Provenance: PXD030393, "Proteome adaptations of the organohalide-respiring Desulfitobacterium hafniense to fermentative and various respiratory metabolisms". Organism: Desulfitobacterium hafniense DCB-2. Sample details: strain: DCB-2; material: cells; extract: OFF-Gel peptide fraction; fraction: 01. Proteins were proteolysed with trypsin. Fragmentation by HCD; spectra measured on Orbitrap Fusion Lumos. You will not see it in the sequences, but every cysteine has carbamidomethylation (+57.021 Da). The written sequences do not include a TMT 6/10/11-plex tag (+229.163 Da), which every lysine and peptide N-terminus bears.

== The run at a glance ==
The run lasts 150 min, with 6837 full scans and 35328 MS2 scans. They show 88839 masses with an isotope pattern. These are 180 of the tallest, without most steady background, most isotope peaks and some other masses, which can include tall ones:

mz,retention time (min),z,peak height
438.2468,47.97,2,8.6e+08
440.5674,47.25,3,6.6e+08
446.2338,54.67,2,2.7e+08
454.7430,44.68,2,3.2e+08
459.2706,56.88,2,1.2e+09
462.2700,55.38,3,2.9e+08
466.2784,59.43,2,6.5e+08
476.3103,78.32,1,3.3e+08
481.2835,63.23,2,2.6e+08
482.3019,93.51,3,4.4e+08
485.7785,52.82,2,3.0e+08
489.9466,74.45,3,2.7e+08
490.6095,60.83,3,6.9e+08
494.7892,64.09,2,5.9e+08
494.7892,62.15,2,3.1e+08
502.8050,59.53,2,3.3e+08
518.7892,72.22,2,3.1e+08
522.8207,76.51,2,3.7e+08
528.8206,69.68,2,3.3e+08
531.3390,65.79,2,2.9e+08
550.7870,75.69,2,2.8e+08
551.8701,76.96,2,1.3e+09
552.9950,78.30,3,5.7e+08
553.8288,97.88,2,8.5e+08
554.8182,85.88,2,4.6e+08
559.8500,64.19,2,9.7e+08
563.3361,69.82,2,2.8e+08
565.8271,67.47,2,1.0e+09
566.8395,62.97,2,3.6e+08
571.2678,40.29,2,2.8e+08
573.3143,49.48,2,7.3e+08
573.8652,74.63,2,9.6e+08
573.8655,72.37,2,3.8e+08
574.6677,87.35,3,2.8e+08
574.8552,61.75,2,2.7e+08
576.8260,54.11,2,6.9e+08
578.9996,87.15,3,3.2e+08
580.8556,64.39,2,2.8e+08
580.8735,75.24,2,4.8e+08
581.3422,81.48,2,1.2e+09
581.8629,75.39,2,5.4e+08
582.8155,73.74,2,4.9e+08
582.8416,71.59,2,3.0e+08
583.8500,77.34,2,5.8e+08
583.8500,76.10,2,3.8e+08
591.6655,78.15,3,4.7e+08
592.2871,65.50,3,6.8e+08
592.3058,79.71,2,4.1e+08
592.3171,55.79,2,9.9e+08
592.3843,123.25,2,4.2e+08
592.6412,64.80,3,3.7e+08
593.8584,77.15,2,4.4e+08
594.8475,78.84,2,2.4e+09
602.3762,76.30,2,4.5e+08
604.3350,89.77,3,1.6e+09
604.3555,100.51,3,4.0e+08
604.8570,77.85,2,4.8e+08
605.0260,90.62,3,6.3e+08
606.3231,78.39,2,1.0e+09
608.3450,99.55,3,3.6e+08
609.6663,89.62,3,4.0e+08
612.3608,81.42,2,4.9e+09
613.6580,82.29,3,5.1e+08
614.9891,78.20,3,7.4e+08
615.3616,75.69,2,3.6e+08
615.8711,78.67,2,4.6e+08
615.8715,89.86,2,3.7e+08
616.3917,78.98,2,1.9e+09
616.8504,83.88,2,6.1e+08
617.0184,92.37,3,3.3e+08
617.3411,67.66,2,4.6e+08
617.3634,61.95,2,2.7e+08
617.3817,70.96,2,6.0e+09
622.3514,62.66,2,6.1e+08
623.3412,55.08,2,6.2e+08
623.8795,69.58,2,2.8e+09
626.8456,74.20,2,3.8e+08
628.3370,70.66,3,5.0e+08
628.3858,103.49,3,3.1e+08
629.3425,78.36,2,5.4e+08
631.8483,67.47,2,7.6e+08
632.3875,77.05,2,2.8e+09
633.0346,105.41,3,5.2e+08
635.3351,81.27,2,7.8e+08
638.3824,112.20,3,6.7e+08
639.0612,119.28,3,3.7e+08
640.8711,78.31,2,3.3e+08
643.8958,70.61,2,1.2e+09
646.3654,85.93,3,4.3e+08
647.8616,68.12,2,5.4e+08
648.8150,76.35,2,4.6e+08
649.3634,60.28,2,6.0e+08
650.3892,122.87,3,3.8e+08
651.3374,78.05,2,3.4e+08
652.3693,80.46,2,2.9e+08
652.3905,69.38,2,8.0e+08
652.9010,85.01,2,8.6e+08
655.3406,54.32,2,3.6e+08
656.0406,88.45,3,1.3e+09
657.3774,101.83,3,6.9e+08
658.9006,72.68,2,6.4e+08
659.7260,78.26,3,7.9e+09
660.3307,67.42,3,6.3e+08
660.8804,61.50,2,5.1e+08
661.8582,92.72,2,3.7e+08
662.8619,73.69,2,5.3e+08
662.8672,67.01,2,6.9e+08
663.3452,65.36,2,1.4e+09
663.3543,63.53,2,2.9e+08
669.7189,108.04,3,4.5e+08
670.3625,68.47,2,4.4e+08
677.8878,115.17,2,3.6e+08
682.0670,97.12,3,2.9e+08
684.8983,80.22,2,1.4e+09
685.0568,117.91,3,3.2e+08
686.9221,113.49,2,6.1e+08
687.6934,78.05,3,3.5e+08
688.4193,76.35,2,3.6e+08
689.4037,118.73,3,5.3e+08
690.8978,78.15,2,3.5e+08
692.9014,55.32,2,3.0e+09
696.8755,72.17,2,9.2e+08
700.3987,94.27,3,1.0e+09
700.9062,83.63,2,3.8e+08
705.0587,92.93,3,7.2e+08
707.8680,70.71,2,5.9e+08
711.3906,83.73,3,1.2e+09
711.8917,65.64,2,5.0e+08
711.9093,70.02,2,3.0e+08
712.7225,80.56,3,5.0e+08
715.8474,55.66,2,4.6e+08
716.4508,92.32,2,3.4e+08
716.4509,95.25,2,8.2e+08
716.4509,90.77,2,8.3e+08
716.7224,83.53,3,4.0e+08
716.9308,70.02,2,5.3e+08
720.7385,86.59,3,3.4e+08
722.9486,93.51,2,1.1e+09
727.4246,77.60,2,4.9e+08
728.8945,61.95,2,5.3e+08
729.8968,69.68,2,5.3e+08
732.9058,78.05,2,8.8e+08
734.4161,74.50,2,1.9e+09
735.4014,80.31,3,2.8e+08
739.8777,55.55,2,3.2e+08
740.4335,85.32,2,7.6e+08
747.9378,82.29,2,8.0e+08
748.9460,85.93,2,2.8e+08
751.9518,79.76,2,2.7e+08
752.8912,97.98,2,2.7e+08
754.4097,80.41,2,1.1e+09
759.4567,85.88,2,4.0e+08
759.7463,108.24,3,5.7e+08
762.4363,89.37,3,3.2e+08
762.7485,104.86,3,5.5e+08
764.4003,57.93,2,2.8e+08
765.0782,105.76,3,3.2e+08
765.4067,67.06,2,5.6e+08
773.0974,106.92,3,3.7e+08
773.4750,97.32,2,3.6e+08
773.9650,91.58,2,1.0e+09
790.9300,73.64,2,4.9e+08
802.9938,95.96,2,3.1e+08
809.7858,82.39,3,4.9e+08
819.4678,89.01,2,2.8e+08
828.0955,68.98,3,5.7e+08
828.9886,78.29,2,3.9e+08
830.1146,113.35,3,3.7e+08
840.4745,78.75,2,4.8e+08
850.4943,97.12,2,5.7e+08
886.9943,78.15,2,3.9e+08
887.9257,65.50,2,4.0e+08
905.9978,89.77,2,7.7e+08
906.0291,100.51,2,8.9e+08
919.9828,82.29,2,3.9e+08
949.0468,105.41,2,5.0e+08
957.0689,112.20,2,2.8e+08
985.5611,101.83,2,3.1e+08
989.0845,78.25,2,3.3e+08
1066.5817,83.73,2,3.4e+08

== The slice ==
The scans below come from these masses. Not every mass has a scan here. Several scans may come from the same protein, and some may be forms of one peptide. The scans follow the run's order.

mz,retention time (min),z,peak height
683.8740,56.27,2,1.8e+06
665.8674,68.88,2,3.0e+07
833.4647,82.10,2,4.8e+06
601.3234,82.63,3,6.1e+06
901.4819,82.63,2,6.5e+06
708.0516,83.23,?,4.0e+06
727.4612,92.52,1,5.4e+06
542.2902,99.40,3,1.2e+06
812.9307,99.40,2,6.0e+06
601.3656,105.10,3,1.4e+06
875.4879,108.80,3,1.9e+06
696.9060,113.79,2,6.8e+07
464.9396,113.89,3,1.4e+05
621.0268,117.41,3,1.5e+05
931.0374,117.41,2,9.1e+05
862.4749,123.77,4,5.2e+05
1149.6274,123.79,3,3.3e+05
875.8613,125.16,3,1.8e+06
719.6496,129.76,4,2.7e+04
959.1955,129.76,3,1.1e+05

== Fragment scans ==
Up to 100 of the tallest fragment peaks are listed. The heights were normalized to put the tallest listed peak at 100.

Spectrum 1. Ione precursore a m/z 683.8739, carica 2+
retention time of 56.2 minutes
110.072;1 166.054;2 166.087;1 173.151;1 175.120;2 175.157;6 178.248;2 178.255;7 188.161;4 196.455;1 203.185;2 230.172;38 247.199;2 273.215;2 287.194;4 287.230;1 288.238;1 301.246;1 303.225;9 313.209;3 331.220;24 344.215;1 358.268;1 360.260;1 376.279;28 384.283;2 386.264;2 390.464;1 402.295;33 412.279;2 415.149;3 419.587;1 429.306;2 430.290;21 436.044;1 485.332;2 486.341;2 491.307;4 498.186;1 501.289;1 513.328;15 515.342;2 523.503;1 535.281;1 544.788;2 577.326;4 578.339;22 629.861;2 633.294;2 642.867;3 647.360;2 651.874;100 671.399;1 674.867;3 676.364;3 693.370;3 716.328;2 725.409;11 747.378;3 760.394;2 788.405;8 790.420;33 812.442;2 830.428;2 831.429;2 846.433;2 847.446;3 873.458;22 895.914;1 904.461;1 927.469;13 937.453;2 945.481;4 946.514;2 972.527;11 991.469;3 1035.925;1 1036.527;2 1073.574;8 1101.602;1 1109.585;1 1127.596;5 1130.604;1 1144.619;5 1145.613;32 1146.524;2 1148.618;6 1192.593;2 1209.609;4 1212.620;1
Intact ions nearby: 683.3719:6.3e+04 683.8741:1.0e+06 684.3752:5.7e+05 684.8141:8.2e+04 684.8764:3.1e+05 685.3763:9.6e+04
First choice: TVM[Oxidation]PDSDK [0.99]
From: Molybdopterin oxidoreductase (Dhaf_3153, B8G1C3)
Assigned peaks: 376.28 -> y1+, 491.31 -> y2+, 578.34 -> y3+, 693.37 -> y4+, 790.42 -> y5+, 937.45 -> y6+, 1036.53 -> y7+, 331.22 -> b1+, 430.29 -> b2+, 577.33 -> b3+, 991.47 -> b7+, 358.27 -> y1-H2O+, 873.46 -> y6-CH4SO+, 972.53 -> y7-CH4SO+, 412.28 -> b2-H2O+, 513.33 -> b3-CH4SO+, 725.41 -> b5-CH4SO+, 812.44 -> b6-CH4SO+, 927.47 -> b7-CH4SO+, 303.23 -> a1+, 402.30 -> a2+, 651.87 -> parent-CH4SO++, 674.87 -> parent-H2O++, 415.15 -> PDSD internal, 230.17 -> intact tag

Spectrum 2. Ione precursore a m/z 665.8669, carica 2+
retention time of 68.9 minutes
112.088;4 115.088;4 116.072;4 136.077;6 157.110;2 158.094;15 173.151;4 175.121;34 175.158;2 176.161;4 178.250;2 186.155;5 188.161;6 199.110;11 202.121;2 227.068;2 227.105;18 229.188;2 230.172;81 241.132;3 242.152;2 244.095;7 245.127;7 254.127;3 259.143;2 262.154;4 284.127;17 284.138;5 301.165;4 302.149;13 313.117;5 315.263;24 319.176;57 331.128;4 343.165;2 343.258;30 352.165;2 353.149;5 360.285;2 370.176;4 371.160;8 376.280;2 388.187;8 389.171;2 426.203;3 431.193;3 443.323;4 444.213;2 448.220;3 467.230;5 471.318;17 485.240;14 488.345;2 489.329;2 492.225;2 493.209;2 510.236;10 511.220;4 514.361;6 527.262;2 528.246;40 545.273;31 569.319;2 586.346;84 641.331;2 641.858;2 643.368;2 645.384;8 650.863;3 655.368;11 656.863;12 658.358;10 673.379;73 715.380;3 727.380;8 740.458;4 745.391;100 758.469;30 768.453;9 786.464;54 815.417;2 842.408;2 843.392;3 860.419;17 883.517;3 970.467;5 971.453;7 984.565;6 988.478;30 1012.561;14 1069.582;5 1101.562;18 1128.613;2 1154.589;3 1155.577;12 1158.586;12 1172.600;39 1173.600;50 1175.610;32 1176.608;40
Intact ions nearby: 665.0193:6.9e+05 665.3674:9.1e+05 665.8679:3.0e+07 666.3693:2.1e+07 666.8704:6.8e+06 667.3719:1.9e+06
First choice: LQDSLPEGSR [0.99]
From: 2-succinyl-5-enolpyruvyl-6-hydroxy-3-cyclohexene-1-carboxylate synthase (menD, B8FTY8)
Assigned peaks: 175.12 -> y1+, 262.15 -> y2+, 319.18 -> y3+, 448.22 -> y4+, 545.27 -> y5+, 658.36 -> y6+, 745.39 -> y7+, 860.42 -> y8+, 988.48 -> y9+, 343.26 -> b1+, 471.32 -> b2+, 586.35 -> b3+, 673.38 -> b4+, 786.46 -> b5+, 883.52 -> b6+, 1012.56 -> b7+, 1069.58 -> b8+, 157.11 -> y1-H2O+, 158.09 -> y1-NH3+, 245.13 -> y2-NH3+, 301.17 -> y3-H2O+, 302.15 -> y3-NH3+, 431.19 -> y4-NH3+, 527.26 -> y5-H2O+, 528.25 -> y5-NH3+, 641.33 -> y6-NH3+, 727.38 -> y7-H2O+, 842.41 -> y8-H2O+, 843.39 -> y8-NH3+, 970.47 -> y9-H2O+, 971.45 -> y9-NH3+, 569.32 -> b3-NH3+, 655.37 -> b4-H2O+, 768.45 -> b5-H2O+, 315.26 -> a1+, 443.32 -> a2+, 645.38 -> a4+, 758.47 -> a5+, 984.57 -> a7+, 656.86 -> parent-H2O++, 199.11 -> PE-CO internal, 227.11 -> PE internal, 244.10 -> QD internal, 284.13 -> PEG internal, 313.12 -> QDS-H2O internal, 331.13 -> QDS internal, 371.16 -> PEGS internal, 444.21 -> QDSL internal, 112.09 -> Imm-R-NH3, 230.17 -> intact tag

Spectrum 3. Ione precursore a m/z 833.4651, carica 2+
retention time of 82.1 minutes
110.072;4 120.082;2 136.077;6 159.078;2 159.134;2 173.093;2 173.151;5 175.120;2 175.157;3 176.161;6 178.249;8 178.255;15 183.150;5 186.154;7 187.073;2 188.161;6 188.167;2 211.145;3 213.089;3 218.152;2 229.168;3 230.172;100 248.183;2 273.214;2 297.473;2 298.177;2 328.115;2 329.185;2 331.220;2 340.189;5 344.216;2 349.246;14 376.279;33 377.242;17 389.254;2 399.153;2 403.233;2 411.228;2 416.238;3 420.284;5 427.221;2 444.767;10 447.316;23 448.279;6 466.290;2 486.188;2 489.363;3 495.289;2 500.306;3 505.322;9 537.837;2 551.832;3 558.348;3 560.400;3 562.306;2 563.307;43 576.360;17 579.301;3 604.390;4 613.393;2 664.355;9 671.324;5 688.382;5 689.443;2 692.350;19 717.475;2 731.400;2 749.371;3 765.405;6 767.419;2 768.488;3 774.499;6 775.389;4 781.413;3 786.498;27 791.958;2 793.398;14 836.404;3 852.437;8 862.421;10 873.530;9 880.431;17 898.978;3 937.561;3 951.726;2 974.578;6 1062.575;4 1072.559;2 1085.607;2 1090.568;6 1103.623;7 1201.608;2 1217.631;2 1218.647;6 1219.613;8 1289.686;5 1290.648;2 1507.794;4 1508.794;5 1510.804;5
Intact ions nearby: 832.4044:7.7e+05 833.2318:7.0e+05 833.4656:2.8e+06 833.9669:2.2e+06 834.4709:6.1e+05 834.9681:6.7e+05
First choice: FADETSPIEAK [0.99]
From: Fumarate reductase/succinate dehydrogenase flavoprotein domain protein (Dhaf_0232, B8G0N1)
Assigned peaks: 376.28 -> y1+, 447.32 -> y2+, 576.36 -> y3+, 689.44 -> y4+, 786.50 -> y5+, 873.53 -> y6+, 974.58 -> y7+, 1103.62 -> y8+, 1218.65 -> y9+, 1289.69 -> y10+, 377.24 -> b1+, 448.28 -> b2+, 563.31 -> b3+, 692.35 -> b4+, 793.40 -> b5+, 880.43 -> b6+, 1090.57 -> b8+, 1219.61 -> b9+, 1290.65 -> b10+, 558.35 -> y3-H2O+, 768.49 -> y5-H2O+, 1085.61 -> y8-H2O+, 775.39 -> b5-H2O+, 862.42 -> b6-H2O+, 1072.56 -> b8-H2O+, 1201.61 -> b9-H2O+, 349.25 -> a1+, 420.28 -> a2+, 664.36 -> a4+, 765.41 -> a5+, 852.44 -> a6+, 1062.58 -> a8+, 159.08 -> AD-CO internal, 183.15 -> PI-CO internal, 187.07 -> AD internal, 211.15 -> PI internal, 298.18 -> SPI internal, 340.19 -> PIE internal, 411.23 -> PIEA internal, 427.22 -> SPIE internal, 120.08 -> Imm-F, 230.17 -> intact tag

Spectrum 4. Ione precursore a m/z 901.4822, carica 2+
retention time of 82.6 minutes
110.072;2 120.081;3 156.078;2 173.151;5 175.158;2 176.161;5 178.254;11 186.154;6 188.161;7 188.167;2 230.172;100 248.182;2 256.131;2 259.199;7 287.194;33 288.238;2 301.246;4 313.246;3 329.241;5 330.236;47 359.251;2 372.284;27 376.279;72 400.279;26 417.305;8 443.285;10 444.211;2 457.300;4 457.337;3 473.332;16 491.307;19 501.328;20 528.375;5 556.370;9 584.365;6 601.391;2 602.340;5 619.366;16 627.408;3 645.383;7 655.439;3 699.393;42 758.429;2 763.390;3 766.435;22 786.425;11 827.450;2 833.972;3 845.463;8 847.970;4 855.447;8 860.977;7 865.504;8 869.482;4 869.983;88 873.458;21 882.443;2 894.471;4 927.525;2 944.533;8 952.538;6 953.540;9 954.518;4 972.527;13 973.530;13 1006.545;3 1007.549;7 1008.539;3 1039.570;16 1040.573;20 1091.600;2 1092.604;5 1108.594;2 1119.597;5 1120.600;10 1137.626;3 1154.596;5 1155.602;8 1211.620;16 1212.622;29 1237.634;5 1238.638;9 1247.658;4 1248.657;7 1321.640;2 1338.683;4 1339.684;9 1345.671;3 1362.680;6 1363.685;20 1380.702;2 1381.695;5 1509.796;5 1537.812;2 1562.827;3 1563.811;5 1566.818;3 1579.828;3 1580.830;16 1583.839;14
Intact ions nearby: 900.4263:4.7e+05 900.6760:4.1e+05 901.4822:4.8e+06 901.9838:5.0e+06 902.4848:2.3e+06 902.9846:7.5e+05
First choice: GLTM[Oxidation]DSSVFQDK [0.99]
From: 2-succinyl-5-enolpyruvyl-6-hydroxy-3-cyclohexene-1-carboxylate synthase (menD, B8FTY8)
Assigned peaks: 376.28 -> y1+, 491.31 -> y2+, 619.37 -> y3+, 766.44 -> y4+, 865.50 -> y5+, 952.54 -> y6+, 1039.57 -> y7+, 1154.60 -> y8+, 287.19 -> b1+, 400.28 -> b2+, 501.33 -> b3+, 763.39 -> b5+, 359.25 -> y1-NH3+, 602.34 -> y3-NH3+, 1237.63 -> y9-CH4SO+, 1338.68 -> y10-CH4SO+, 584.37 -> b4-CH4SO+, 699.39 -> b5-CH4SO+, 786.43 -> b6-CH4SO+, 873.46 -> b7-CH4SO+, 972.53 -> b8-CH4SO+, 1119.60 -> b9-CH4SO+, 1247.66 -> b10-CH4SO+, 1362.68 -> b11-CH4SO+, 259.20 -> a1+, 372.28 -> a2+, 473.33 -> a3+, 869.48 -> parent-CH4SO++, 120.08 -> Imm-F, 230.17 -> intact tag, 973.53 -> b8-CH4SO+ iso1, 1040.57 -> y7+ iso1

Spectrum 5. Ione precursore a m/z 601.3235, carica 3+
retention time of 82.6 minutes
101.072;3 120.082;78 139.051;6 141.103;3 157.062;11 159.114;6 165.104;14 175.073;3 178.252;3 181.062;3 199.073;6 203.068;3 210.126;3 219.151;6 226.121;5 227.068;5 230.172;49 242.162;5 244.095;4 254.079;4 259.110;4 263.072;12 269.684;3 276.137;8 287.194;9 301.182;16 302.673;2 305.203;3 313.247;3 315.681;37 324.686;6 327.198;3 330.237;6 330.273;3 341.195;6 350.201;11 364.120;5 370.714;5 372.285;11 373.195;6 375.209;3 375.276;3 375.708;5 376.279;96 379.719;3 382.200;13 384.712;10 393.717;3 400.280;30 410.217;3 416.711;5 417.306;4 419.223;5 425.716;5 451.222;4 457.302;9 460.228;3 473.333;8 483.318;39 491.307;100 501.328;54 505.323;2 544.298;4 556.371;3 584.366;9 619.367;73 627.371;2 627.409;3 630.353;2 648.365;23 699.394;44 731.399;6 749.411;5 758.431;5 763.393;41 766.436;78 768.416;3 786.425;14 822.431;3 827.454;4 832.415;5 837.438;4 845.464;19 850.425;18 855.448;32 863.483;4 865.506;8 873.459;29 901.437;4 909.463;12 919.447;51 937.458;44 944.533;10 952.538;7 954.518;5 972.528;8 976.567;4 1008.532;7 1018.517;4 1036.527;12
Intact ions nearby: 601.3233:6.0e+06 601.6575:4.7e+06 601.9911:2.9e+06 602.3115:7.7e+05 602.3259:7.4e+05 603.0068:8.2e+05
Same neutral mass as scan 4, at another charge and at about the same time. Shared peaks include that scan's b3+, b5+, y1+, y2+, y3+, y4+, y5+ and y6+.
First choice: GLTM[Oxidation]DSSVFQDK [0.99]
From: 2-succinyl-5-enolpyruvyl-6-hydroxy-3-cyclohexene-1-carboxylate synthase (menD, B8FTY8)
Assigned peaks: 376.28 -> y1+, 491.31 -> y2+, 619.37 -> y3+, 766.44 -> y4+, 865.51 -> y5+, 952.54 -> y6+, 287.19 -> b1+, 400.28 -> b2+, 501.33 -> b3+, 648.37 -> b4+, 763.39 -> b5+, 850.43 -> b6+, 937.46 -> b7+, 1036.53 -> b8+, 301.18 -> y3-H2O++, 749.41 -> y4-NH3+, 375.21 -> y4-NH3++, 483.32 -> b3-H2O+, 584.37 -> b4-CH4SO+, 630.35 -> b4-H2O+, 699.39 -> b5-CH4SO+, 786.43 -> b6-CH4SO+, 832.42 -> b6-H2O+, 873.46 -> b7-CH4SO+, 919.45 -> b7-H2O+, 972.53 -> b8-CH4SO+, 1018.52 -> b8-H2O+, 372.29 -> a2+, 473.33 -> a3+, 822.43 -> a6+, 909.46 -> a7+, 1008.53 -> a8+, 157.06 -> SS-H2O internal, 175.07 -> SS internal, 203.07 -> DS internal, 244.10 -> QD internal, 263.07 -> M[Oxidation]D internal, 276.14 -> FQ internal, 364.12 -> TM[Oxidation]D internal, 101.07 -> Imm-Q, 120.08 -> Imm-F, 230.17 -> intact tag

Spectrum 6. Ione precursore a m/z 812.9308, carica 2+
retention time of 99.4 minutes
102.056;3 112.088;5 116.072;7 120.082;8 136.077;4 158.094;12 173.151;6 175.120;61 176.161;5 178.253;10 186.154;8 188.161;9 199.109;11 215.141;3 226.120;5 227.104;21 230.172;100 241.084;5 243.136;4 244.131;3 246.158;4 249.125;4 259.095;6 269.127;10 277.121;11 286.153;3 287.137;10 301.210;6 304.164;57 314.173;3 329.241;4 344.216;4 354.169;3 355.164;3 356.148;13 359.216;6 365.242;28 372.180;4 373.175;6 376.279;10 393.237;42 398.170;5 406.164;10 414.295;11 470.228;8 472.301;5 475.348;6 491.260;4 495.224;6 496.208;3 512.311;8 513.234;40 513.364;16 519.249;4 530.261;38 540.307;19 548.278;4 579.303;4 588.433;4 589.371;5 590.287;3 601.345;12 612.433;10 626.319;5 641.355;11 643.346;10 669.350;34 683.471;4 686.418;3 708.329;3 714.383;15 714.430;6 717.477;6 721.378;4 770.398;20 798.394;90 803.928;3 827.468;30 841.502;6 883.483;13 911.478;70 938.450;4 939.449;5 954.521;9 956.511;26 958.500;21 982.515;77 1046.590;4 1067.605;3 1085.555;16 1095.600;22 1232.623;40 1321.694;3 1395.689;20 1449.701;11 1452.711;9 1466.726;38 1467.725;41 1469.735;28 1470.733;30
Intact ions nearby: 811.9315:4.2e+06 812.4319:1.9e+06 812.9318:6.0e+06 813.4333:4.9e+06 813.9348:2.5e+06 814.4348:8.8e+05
First choice: YFEELALPEER [0.99]
From: 2-succinyl-5-enolpyruvyl-6-hydroxy-3-cyclohexene-1-carboxylate synthase (menD, B8FTY8)
Assigned peaks: 175.12 -> y1+, 304.16 -> y2+, 530.26 -> y4+, 643.35 -> y5+, 714.38 -> y6+, 827.47 -> y7+, 956.51 -> y8+, 1085.56 -> y9+, 1232.62 -> y10+, 393.24 -> b1+, 540.31 -> b2+, 669.35 -> b3+, 798.39 -> b4+, 911.48 -> b5+, 982.52 -> b6+, 1095.60 -> b7+, 1321.69 -> b9+, 158.09 -> y1-NH3+, 286.15 -> y2-H2O+, 287.14 -> y2-NH3+, 513.23 -> y4-NH3+, 626.32 -> y5-NH3+, 365.24 -> a1+, 512.31 -> a2+, 641.36 -> a3+, 770.40 -> a4+, 883.48 -> a5+, 954.52 -> a6+, 1067.61 -> a7+, 803.93 -> parent-H2O++, 199.11 -> PE-CO internal, 215.14 -> EL-CO internal, 227.10 -> PE internal, 241.08 -> EE-H2O internal, 243.14 -> EL internal, 249.13 -> FE-CO internal, 259.10 -> EE internal, 277.12 -> FE internal, 314.17 -> ELA internal, 354.17 -> EEL-H2O internal, 356.15 -> PEE internal, 372.18 -> EEL internal, 406.16 -> FEE internal, 519.25 -> FEEL internal, 102.06 -> Imm-E, 112.09 -> Imm-R-NH3, 120.08 -> Imm-F, 136.08 -> Imm-Y, 230.17 -> intact tag

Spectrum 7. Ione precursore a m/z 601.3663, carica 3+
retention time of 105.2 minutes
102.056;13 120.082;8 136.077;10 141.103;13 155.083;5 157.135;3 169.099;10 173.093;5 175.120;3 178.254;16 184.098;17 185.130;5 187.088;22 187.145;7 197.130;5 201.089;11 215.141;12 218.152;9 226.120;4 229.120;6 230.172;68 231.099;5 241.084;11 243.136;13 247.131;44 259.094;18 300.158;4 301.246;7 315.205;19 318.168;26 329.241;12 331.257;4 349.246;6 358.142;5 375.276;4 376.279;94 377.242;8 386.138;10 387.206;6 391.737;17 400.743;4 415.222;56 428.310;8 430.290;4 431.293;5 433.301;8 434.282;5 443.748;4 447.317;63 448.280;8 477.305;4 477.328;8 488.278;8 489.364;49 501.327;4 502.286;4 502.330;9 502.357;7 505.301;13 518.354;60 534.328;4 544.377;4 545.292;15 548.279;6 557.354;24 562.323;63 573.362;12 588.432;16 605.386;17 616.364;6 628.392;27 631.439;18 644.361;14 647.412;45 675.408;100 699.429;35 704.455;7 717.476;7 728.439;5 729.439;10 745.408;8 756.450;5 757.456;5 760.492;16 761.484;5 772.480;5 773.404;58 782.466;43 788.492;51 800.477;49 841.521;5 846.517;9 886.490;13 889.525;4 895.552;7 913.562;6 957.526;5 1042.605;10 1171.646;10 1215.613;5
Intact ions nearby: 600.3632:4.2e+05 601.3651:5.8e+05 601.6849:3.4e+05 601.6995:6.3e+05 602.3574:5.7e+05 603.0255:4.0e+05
First choice: VVEAATLEELAAK [0.99]
From: Fumarate reductase/succinate dehydrogenase flavoprotein domain protein (Dhaf_0232, B8G0N1)
Assigned peaks: 376.28 -> y1+, 447.32 -> y2+, 518.35 -> y3+, 631.44 -> y4+, 889.53 -> y6+, 329.24 -> b1+, 428.31 -> b2+, 557.35 -> b3+, 628.39 -> b4+, 699.43 -> b5+, 800.48 -> b6+, 913.56 -> b7+, 1042.61 -> b8+, 1171.65 -> b9+, 430.29 -> y2-NH3+, 501.33 -> y3-NH3+, 782.47 -> b6-H2O+, 895.55 -> b7-H2O+, 301.25 -> a1+, 772.48 -> a6+, 300.16 -> VEA internal, 415.22 -> ATLE internal, 102.06 -> Imm-E, 230.17 -> intact tag

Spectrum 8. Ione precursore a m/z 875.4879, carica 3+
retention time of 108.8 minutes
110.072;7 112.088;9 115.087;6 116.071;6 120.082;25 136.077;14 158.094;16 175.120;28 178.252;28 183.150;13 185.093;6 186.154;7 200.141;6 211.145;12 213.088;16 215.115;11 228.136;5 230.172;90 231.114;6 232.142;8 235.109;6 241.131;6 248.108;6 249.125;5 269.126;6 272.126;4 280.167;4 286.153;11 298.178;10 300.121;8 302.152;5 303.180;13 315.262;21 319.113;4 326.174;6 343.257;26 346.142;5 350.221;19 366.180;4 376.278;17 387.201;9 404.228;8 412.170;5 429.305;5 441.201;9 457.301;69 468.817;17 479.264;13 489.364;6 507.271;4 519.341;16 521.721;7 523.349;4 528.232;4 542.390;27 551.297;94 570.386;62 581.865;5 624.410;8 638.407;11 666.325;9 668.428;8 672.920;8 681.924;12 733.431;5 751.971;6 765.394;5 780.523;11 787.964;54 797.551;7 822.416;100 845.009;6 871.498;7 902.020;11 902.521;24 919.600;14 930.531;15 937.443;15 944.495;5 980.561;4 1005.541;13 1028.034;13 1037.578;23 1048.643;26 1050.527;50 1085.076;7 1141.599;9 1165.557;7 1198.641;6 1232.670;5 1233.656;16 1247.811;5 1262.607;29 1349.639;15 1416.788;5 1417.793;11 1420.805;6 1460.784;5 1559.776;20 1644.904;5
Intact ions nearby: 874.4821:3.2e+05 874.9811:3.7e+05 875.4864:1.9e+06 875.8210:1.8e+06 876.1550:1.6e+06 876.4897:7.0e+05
First choice: INIPLREPLSPDLDGVDFTAGR [0.99]
From: 2-succinyl-5-enolpyruvyl-6-hydroxy-3-cyclohexene-1-carboxylate synthase (menD, B8FTY8)
Assigned peaks: 175.12 -> y1+, 232.14 -> y2+, 303.18 -> y3+, 404.23 -> y4+, 551.30 -> y5+, 666.33 -> y6+, 765.39 -> y7+, 822.42 -> y8+, 937.44 -> y9+, 1050.53 -> y10+, 1165.56 -> y11+, 1262.61 -> y12+, 1349.64 -> y13+, 1559.78 -> y15+, 1028.03 -> y19++, 1141.60 -> y21++, 343.26 -> b1+, 457.30 -> b2+, 570.39 -> b3+, 780.52 -> b5+, 468.82 -> b6++, 581.87 -> b8++, 638.41 -> b9++, 681.92 -> b10++, 787.96 -> b12++, 902.02 -> b14++, 930.53 -> b15++, 1037.58 -> b17++, 158.09 -> y1-NH3+, 215.12 -> y2-NH3+, 286.15 -> y3-NH3+, 387.20 -> y4-NH3+, 919.60 -> b6-NH3+, 1048.64 -> b7-NH3+, 672.92 -> b10-H2O++, 315.26 -> a1+, 429.31 -> a2+, 542.39 -> a3+, 183.15 -> IP-CO internal, 185.09 -> SP internal, 200.14 -> NI-CO internal, 211.15 -> IP internal, 213.09 -> PD internal, 228.14 -> NI internal, 231.11 -> FT-H2O internal, 249.13 -> FT internal, 272.13 -> DGV internal, 280.17 -> PLS-H2O internal, 298.18 -> PLS internal, 300.12 -> SPD internal, 326.17 -> PDL internal, 441.20 -> PDLD internal, 112.09 -> Imm-R-NH3, 120.08 -> Imm-F, 230.17 -> intact tag

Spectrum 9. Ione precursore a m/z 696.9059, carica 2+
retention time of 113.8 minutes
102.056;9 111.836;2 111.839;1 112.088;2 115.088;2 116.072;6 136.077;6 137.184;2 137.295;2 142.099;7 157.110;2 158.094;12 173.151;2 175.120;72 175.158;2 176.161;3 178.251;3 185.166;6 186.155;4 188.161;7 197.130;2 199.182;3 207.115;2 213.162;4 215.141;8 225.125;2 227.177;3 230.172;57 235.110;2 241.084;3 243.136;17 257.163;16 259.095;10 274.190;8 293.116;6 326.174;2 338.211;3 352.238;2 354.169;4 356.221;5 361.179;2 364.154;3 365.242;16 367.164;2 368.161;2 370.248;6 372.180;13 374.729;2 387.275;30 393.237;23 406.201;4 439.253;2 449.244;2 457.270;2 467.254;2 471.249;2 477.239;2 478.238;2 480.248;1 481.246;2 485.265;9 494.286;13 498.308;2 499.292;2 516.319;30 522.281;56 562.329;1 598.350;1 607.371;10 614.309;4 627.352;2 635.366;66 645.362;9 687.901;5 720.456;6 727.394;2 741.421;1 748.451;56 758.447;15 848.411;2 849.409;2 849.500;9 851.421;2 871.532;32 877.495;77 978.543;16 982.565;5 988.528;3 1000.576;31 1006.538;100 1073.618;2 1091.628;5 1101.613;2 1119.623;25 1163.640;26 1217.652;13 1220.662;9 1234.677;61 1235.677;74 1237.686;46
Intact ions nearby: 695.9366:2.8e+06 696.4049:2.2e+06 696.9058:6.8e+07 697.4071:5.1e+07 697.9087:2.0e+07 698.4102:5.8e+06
First choice: YELLEELVR [0.99]
From: UPF0297 protein Dhaf_3564 (Dhaf_3564, B8FQC1)
Assigned peaks: 175.12 -> y1+, 274.19 -> y2+, 387.28 -> y3+, 516.32 -> y4+, 645.36 -> y5+, 758.45 -> y6+, 871.53 -> y7+, 1000.58 -> y8+, 393.24 -> b1+, 522.28 -> b2+, 635.37 -> b3+, 748.45 -> b4+, 877.50 -> b5+, 1006.54 -> b6+, 1119.62 -> b7+, 157.11 -> y1-H2O+, 158.09 -> y1-NH3+, 257.16 -> y2-NH3+, 370.25 -> y3-NH3+, 498.31 -> y4-H2O+, 499.29 -> y4-NH3+, 627.35 -> y5-H2O+, 741.42 -> y6-NH3+, 982.57 -> y8-H2O+, 988.53 -> b6-H2O+, 1101.61 -> b7-H2O+, 365.24 -> a1+, 494.29 -> a2+, 607.37 -> a3+, 720.46 -> a4+, 849.50 -> a5+, 978.54 -> a6+, 1091.63 -> a7+, 687.90 -> parent-H2O++, 185.17 -> LV-CO internal, 199.18 -> LL-CO internal, 213.16 -> LV internal, 215.14 -> EL-CO internal, 225.13 -> EL-H2O internal, 227.18 -> LL internal, 241.08 -> EE-H2O internal, 243.14 -> EL internal, 259.10 -> EE internal, 338.21 -> ELL-H2O internal, 354.17 -> LEE-H2O internal, 356.22 -> ELL internal, 372.18 -> LEE internal, 471.25 -> EELV internal, 485.27 -> ELLE internal, 102.06 -> Imm-E, 112.09 -> Imm-R-NH3, 136.08 -> Imm-Y, 230.17 -> intact tag

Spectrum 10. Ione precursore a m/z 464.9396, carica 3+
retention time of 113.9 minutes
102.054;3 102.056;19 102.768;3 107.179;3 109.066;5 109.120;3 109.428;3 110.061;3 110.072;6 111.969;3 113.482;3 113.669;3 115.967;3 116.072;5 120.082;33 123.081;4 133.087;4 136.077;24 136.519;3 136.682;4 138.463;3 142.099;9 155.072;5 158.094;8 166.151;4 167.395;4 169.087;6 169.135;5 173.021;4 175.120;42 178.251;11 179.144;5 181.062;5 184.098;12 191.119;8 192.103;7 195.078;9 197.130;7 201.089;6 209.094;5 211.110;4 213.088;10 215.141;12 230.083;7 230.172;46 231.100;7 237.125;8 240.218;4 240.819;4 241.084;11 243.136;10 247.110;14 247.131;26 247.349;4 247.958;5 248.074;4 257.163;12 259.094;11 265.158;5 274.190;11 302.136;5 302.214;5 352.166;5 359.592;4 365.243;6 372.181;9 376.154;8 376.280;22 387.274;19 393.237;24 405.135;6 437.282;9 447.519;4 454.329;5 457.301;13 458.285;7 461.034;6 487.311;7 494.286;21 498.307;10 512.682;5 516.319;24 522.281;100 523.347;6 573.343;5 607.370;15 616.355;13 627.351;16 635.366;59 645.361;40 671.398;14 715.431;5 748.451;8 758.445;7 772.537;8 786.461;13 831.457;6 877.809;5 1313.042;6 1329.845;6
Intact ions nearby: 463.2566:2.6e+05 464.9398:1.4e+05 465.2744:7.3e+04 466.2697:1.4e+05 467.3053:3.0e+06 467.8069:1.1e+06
Same neutral mass as scan 9, in a different charge state and at about the same time. The peaks in common include scan 9's b3+, b4+, y1+, y2+, y3+, y4+, y5+ and y6+.
First choice: YELLEELVR [0.99]
From: UPF0297 protein Dhaf_3564 (Dhaf_3564, B8FQC1)
Assigned peaks: 175.12 -> y1+, 274.19 -> y2+, 387.27 -> y3+, 516.32 -> y4+, 645.36 -> y5+, 758.45 -> y6+, 393.24 -> b1+, 522.28 -> b2+, 635.37 -> b3+, 748.45 -> b4+, 158.09 -> y1-NH3+, 257.16 -> y2-NH3+, 498.31 -> y4-H2O+, 627.35 -> y5-H2O+, 365.24 -> a1+, 494.29 -> a2+, 607.37 -> a3+, 215.14 -> EL-CO internal, 231.10 -> EE-CO internal, 241.08 -> EE-H2O internal, 243.14 -> EL internal, 259.09 -> EE internal, 372.18 -> LEE internal, 102.06 -> Imm-E, 136.08 -> Imm-Y, 230.17 -> intact tag

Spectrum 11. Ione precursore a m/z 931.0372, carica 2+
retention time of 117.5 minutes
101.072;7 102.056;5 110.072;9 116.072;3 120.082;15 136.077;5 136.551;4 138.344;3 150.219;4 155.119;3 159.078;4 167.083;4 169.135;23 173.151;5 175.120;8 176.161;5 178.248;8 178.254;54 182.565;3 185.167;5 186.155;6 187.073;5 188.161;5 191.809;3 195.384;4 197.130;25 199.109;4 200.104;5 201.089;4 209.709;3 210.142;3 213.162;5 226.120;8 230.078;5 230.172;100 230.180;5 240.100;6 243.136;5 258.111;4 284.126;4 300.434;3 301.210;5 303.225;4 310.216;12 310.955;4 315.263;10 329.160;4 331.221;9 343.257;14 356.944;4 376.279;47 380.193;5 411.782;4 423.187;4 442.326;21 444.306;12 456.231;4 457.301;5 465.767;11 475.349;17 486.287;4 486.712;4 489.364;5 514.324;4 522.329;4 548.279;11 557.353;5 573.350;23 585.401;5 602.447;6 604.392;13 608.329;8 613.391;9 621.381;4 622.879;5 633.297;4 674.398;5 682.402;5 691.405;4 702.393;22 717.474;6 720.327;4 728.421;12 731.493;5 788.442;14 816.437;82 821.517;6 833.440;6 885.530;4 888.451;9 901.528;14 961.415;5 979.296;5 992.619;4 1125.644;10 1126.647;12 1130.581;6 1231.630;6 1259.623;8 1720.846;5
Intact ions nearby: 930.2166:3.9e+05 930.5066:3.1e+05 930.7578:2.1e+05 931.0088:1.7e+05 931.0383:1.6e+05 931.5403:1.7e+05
First choice: LNGVDCIEELLK [0.99]
From: Stage 0 sporulation protein A homolog (Dhaf_1194, B8G137)
Assigned peaks: 376.28 -> y1+, 489.36 -> y2+, 602.45 -> y3+, 731.49 -> y4+, 343.26 -> b1+, 457.30 -> b2+, 514.32 -> b3+, 613.39 -> b4+, 728.42 -> b5+, 888.45 -> b6+, 1130.58 -> b8+, 1259.62 -> b9+, 315.26 -> a1+, 585.40 -> a4+, 1231.63 -> a9+, 102.06 -> Imm-E, 230.17 -> intact tag

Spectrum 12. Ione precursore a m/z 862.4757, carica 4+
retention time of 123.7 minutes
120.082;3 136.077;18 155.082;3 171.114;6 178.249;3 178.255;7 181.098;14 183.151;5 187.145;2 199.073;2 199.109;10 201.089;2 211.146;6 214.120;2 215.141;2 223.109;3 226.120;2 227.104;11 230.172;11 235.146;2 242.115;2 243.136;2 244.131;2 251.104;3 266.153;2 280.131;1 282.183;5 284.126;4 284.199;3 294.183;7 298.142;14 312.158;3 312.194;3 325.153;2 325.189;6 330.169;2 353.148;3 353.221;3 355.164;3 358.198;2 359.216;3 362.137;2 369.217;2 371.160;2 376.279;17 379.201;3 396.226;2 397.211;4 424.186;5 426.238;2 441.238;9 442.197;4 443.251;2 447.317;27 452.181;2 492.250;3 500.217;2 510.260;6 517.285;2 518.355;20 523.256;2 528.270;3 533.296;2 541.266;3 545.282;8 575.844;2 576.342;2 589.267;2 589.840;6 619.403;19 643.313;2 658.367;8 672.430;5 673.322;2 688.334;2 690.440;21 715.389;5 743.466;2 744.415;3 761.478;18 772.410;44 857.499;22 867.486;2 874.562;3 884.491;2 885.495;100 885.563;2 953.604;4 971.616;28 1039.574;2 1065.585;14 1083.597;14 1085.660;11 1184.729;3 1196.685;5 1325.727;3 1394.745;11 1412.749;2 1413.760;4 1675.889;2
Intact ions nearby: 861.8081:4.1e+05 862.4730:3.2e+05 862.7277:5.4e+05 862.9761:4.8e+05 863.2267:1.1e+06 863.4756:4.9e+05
First choice: EGEIGGLPTIESYVFSGPEAVNPLAATAAK [0.99]
From: AAA ATPase (Dhaf_2042, B8FRU1)
Assigned peaks: 376.28 -> y1+, 447.32 -> y2+, 518.36 -> y3+, 619.40 -> y4+, 690.44 -> y5+, 761.48 -> y6+, 874.56 -> y7+, 971.62 -> y8+, 1085.66 -> y9+, 1184.73 -> y10+, 359.22 -> b1+, 545.28 -> b3+, 658.37 -> b4+, 715.39 -> b5+, 772.41 -> b6+, 885.50 -> b7+, 1083.60 -> b9+, 1196.69 -> b10+, 1325.73 -> b11+, 1412.75 -> b12+, 672.43 -> y5-H2O+, 743.47 -> y6-H2O+, 953.60 -> y8-H2O+, 867.49 -> b7-H2O+, 1065.59 -> b9-H2O+, 1394.75 -> b12-H2O+, 517.29 -> a3+, 744.42 -> a6+, 857.50 -> a7+, 155.08 -> GP internal, 171.11 -> IG internal, 181.10 -> PT-H2O internal, 183.15 -> LP-CO internal, 187.15 -> TI-CO internal, 199.11 -> PT internal, 201.09 -> EA internal, 211.15 -> LP internal, 214.12 -> VN internal, 215.14 -> TI internal, 223.11 -> SY-CO internal, 226.12 -> AAT-H2O internal, 227.10 -> PE internal, 242.12 -> SGP internal, 243.14 -> EI internal, 244.13 -> AAT internal, 251.10 -> SY internal, 280.13 -> PEA-H2O internal, 282.18 -> PLA internal, 284.13 -> GPE internal, 294.18 -> LPT-H2O internal, 298.14 -> PEA internal, 312.16 -> IES-H2O internal, 312.19 -> LPT internal, 325.19 -> NPL internal, 330.17 -> IES internal, 353.22 -> PLAA internal, 355.16 -> GPEA internal, 369.22 -> GLPT internal, 371.16 -> SGPE internal, 396.23 -> NPLA internal, 397.21 -> PEAV internal, 441.24 -> PTIE internal, 528.27 -> PTIES internal, 120.08 -> Imm-F, 136.08 -> Imm-Y, 230.17 -> intact tag, 1413.76 -> b12+ iso1

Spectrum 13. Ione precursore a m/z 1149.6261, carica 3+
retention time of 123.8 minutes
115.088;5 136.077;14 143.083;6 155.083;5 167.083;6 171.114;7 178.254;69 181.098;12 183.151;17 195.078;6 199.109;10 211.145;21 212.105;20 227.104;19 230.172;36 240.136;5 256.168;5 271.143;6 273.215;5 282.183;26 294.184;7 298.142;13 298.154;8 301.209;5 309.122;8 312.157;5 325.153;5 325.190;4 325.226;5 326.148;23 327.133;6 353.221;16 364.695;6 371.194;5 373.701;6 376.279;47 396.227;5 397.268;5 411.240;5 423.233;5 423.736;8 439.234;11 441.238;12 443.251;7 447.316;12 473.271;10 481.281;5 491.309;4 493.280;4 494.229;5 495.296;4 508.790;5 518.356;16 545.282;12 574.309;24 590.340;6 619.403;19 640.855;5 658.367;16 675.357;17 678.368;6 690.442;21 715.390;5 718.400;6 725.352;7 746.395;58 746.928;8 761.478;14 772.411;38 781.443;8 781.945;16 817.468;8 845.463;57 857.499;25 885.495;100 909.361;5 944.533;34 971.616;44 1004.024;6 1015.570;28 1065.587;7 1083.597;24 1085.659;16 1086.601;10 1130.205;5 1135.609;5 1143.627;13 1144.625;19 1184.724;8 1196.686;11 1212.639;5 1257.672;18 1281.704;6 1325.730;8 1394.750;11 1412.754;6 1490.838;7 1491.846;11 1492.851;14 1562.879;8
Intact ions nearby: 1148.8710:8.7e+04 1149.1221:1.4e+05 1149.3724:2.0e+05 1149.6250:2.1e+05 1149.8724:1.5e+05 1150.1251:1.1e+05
Same neutral mass as scan 12, in a different charge state and at about the same time. Recurring here: scan 12's y2+, y3+, y4+, y5+, y6+, y8+, y9+ and y10+.
First choice: EGEIGGLPTIESYVFSGPEAVNPLAATAAK [0.99]
From: AAA ATPase (Dhaf_2042, B8FRU1)
Assigned peaks: 376.28 -> y1+, 447.32 -> y2+, 518.36 -> y3+, 619.40 -> y4+, 690.44 -> y5+, 761.48 -> y6+, 971.62 -> y8+, 1085.66 -> y9+, 1184.72 -> y10+, 1281.70 -> y23++, 545.28 -> b3+, 658.37 -> b4+, 715.39 -> b5+, 772.41 -> b6+, 885.50 -> b7+, 1083.60 -> b9+, 1196.69 -> b10+, 1325.73 -> b11+, 1412.75 -> b12+, 1065.59 -> b9-H2O+, 1394.75 -> b12-H2O+, 857.50 -> a7+, 1143.63 -> parent-H2O+++, 256.17 -> LAA internal, 282.18 -> PLA internal, 298.14 -> PEA internal, 325.19 -> NPL internal, 353.22 -> PLAA internal, 396.23 -> NPLA internal, 441.24 -> PTIE internal, 136.08 -> Imm-Y, 230.17 -> intact tag

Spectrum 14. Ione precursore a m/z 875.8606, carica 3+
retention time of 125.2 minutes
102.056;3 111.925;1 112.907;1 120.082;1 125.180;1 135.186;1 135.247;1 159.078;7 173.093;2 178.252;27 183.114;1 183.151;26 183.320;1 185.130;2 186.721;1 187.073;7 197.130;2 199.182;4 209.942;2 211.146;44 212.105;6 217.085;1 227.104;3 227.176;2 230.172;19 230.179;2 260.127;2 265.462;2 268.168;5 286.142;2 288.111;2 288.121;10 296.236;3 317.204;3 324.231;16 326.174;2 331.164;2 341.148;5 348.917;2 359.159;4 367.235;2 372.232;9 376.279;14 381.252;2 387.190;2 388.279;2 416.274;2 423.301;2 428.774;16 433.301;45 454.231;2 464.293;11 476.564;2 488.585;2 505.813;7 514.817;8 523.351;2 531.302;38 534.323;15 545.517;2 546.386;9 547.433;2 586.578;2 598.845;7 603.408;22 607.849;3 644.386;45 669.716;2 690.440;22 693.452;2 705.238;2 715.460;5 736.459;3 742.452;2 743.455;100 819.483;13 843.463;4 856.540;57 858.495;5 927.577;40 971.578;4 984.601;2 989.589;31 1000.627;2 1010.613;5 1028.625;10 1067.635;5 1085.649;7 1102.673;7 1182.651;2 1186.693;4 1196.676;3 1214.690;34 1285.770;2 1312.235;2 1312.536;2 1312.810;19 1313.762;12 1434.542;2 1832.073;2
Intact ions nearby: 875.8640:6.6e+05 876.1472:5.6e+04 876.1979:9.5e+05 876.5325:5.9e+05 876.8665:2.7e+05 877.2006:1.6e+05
First choice: SVDLVLATGEVPLIIGESGIGK [0.99]
From: AAA ATPase (Dhaf_2042, B8FRU1)
Assigned peaks: 376.28 -> y1+, 433.30 -> y2+, 546.39 -> y3+, 603.41 -> y4+, 690.44 -> y5+, 819.48 -> y6+, 989.59 -> y8+, 1102.67 -> y9+, 1312.81 -> y11+, 317.20 -> b1+, 416.27 -> b2+, 531.30 -> b3+, 644.39 -> b4+, 743.46 -> b5+, 856.54 -> b6+, 927.58 -> b7+, 1028.63 -> b8+, 1085.65 -> b9+, 1214.69 -> b10+, 1313.76 -> b11+, 858.50 -> y7-H2O+, 971.58 -> y8-H2O+, 1010.61 -> b8-H2O+, 1067.64 -> b9-H2O+, 1196.68 -> b10-H2O+, 388.28 -> a2+, 715.46 -> a5+, 1000.63 -> a8+, 1186.69 -> a10+, 1285.77 -> a11+, 159.08 -> TG internal, 173.09 -> AT internal, 183.15 -> PL-CO internal, 185.13 -> LA internal, 187.07 -> GE internal, 197.13 -> VP internal, 199.18 -> LI-CO internal, 211.15 -> PL internal, 217.09 -> ES internal, 227.18 -> LI internal, 286.14 -> GEV internal, 288.12 -> TGE internal, 324.23 -> PLI internal, 326.17 -> EVP internal, 359.16 -> ATGE internal, 387.19 -> TGEV internal, 423.30 -> VPLI internal, 102.06 -> Imm-E, 230.17 -> intact tag

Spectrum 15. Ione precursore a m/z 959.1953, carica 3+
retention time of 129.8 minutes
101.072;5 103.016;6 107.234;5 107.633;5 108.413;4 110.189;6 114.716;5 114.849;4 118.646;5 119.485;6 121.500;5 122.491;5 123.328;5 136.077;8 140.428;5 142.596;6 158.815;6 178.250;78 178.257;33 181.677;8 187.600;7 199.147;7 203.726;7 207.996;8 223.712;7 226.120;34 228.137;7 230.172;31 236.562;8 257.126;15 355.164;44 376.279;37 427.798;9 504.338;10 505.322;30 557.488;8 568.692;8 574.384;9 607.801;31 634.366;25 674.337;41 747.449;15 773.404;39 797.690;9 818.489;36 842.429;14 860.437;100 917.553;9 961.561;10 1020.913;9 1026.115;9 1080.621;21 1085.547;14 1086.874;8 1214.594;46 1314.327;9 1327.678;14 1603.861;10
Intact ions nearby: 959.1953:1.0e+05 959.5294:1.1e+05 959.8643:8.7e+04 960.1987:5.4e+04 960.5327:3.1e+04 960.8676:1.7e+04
First choice: SQGGDVSPQEILQQVYVALEEK [0.99]
From: UPF0297 protein Dhaf_3564 (Dhaf_3564, B8FQC1)
Assigned peaks: 376.28 -> y1+, 505.32 -> y2+, 634.37 -> y3+, 747.45 -> y4+, 818.49 -> y5+, 917.55 -> y6+, 1080.62 -> y7+, 674.34 -> b5+, 773.40 -> b6+, 860.44 -> b7+, 1085.55 -> b9+, 1214.59 -> b10+, 1327.68 -> b11+, 842.43 -> b7-H2O+, 226.12 -> PQ internal, 228.14 -> QV internal, 257.13 -> QQ internal, 355.16 -> PQE internal, 101.07 -> Imm-Q, 136.08 -> Imm-Y, 230.17 -> intact tag

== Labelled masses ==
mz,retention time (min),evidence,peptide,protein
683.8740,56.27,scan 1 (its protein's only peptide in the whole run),TVM[Oxidation]PDSDK,Molybdopterin oxidoreductase (B8G1C3) (rests on one peptide)
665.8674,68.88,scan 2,LQDSLPEGSR,menD
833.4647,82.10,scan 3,FADETSPIEAK,Fumarate reductase/succinate dehydrogenase flavoprotein domain protein (B8G0N1)
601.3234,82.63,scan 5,GLTM[Oxidation]DSSVFQDK,menD
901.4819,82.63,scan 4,GLTM[Oxidation]DSSVFQDK,menD
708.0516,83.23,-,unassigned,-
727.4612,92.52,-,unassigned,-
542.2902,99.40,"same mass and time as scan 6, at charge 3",YFEELALPEER,menD
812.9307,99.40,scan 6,YFEELALPEER,menD
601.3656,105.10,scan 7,VVEAATLEELAAK,Fumarate reductase/succinate dehydrogenase flavoprotein domain protein (B8G0N1)
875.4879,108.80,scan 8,INIPLREPLSPDLDGVDFTAGR,menD
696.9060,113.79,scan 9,YELLEELVR,Dhaf_3564
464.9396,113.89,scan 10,YELLEELVR,Dhaf_3564
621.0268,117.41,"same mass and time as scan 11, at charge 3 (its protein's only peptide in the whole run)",LNGVDCIEELLK,Stage 0 sporulation protein A homolog (B8G137) (rests on one peptide)
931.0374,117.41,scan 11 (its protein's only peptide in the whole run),LNGVDCIEELLK,Stage 0 sporulation protein A homolog (B8G137) (rests on one peptide)
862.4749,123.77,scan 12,EGEIGGLPTIESYVFSGPEAVNPLAATAAK,AAA ATPase (B8FRU1)
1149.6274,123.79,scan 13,EGEIGGLPTIESYVFSGPEAVNPLAATAAK,AAA ATPase (B8FRU1)
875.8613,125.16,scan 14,SVDLVLATGEVPLIIGESGIGK,AAA ATPase (B8FRU1)
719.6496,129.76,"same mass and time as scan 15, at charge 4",SQGGDVSPQEILQQVYVALEEK,Dhaf_3564
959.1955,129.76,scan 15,SQGGDVSPQEILQQVYVALEEK,Dhaf_3564

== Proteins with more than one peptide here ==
- Scans 2, 4, 5, 6 and 8: 4 peptides of 2-succinyl-5-enolpyruvyl-6-hydroxy-3-cyclohexene-1-carboxylate synthase (menD, B8FTY8). These scans cover residues 125-135, 163-184, 197-208 and 372-381 of its 550 residues.
- Scans 3 and 7: 2 peptides of Fumarate reductase/succinate dehydrogenase flavoprotein domain protein (Dhaf_0232, B8G0N1). These scans cover residues 339-349 and 394-406 of its 523 residues.
- Scans 9, 10 and 15: 2 peptides of UPF0297 protein Dhaf_3564 (Dhaf_3564, B8FQC1). These scans cover residues 12-33 and 69-77 of its 83 residues.
- Scans 12, 13 and 14: 2 peptides of AAA ATPase (Dhaf_2042, B8FRU1). These scans cover residues 9-30 and 55-84 of its 396 residues.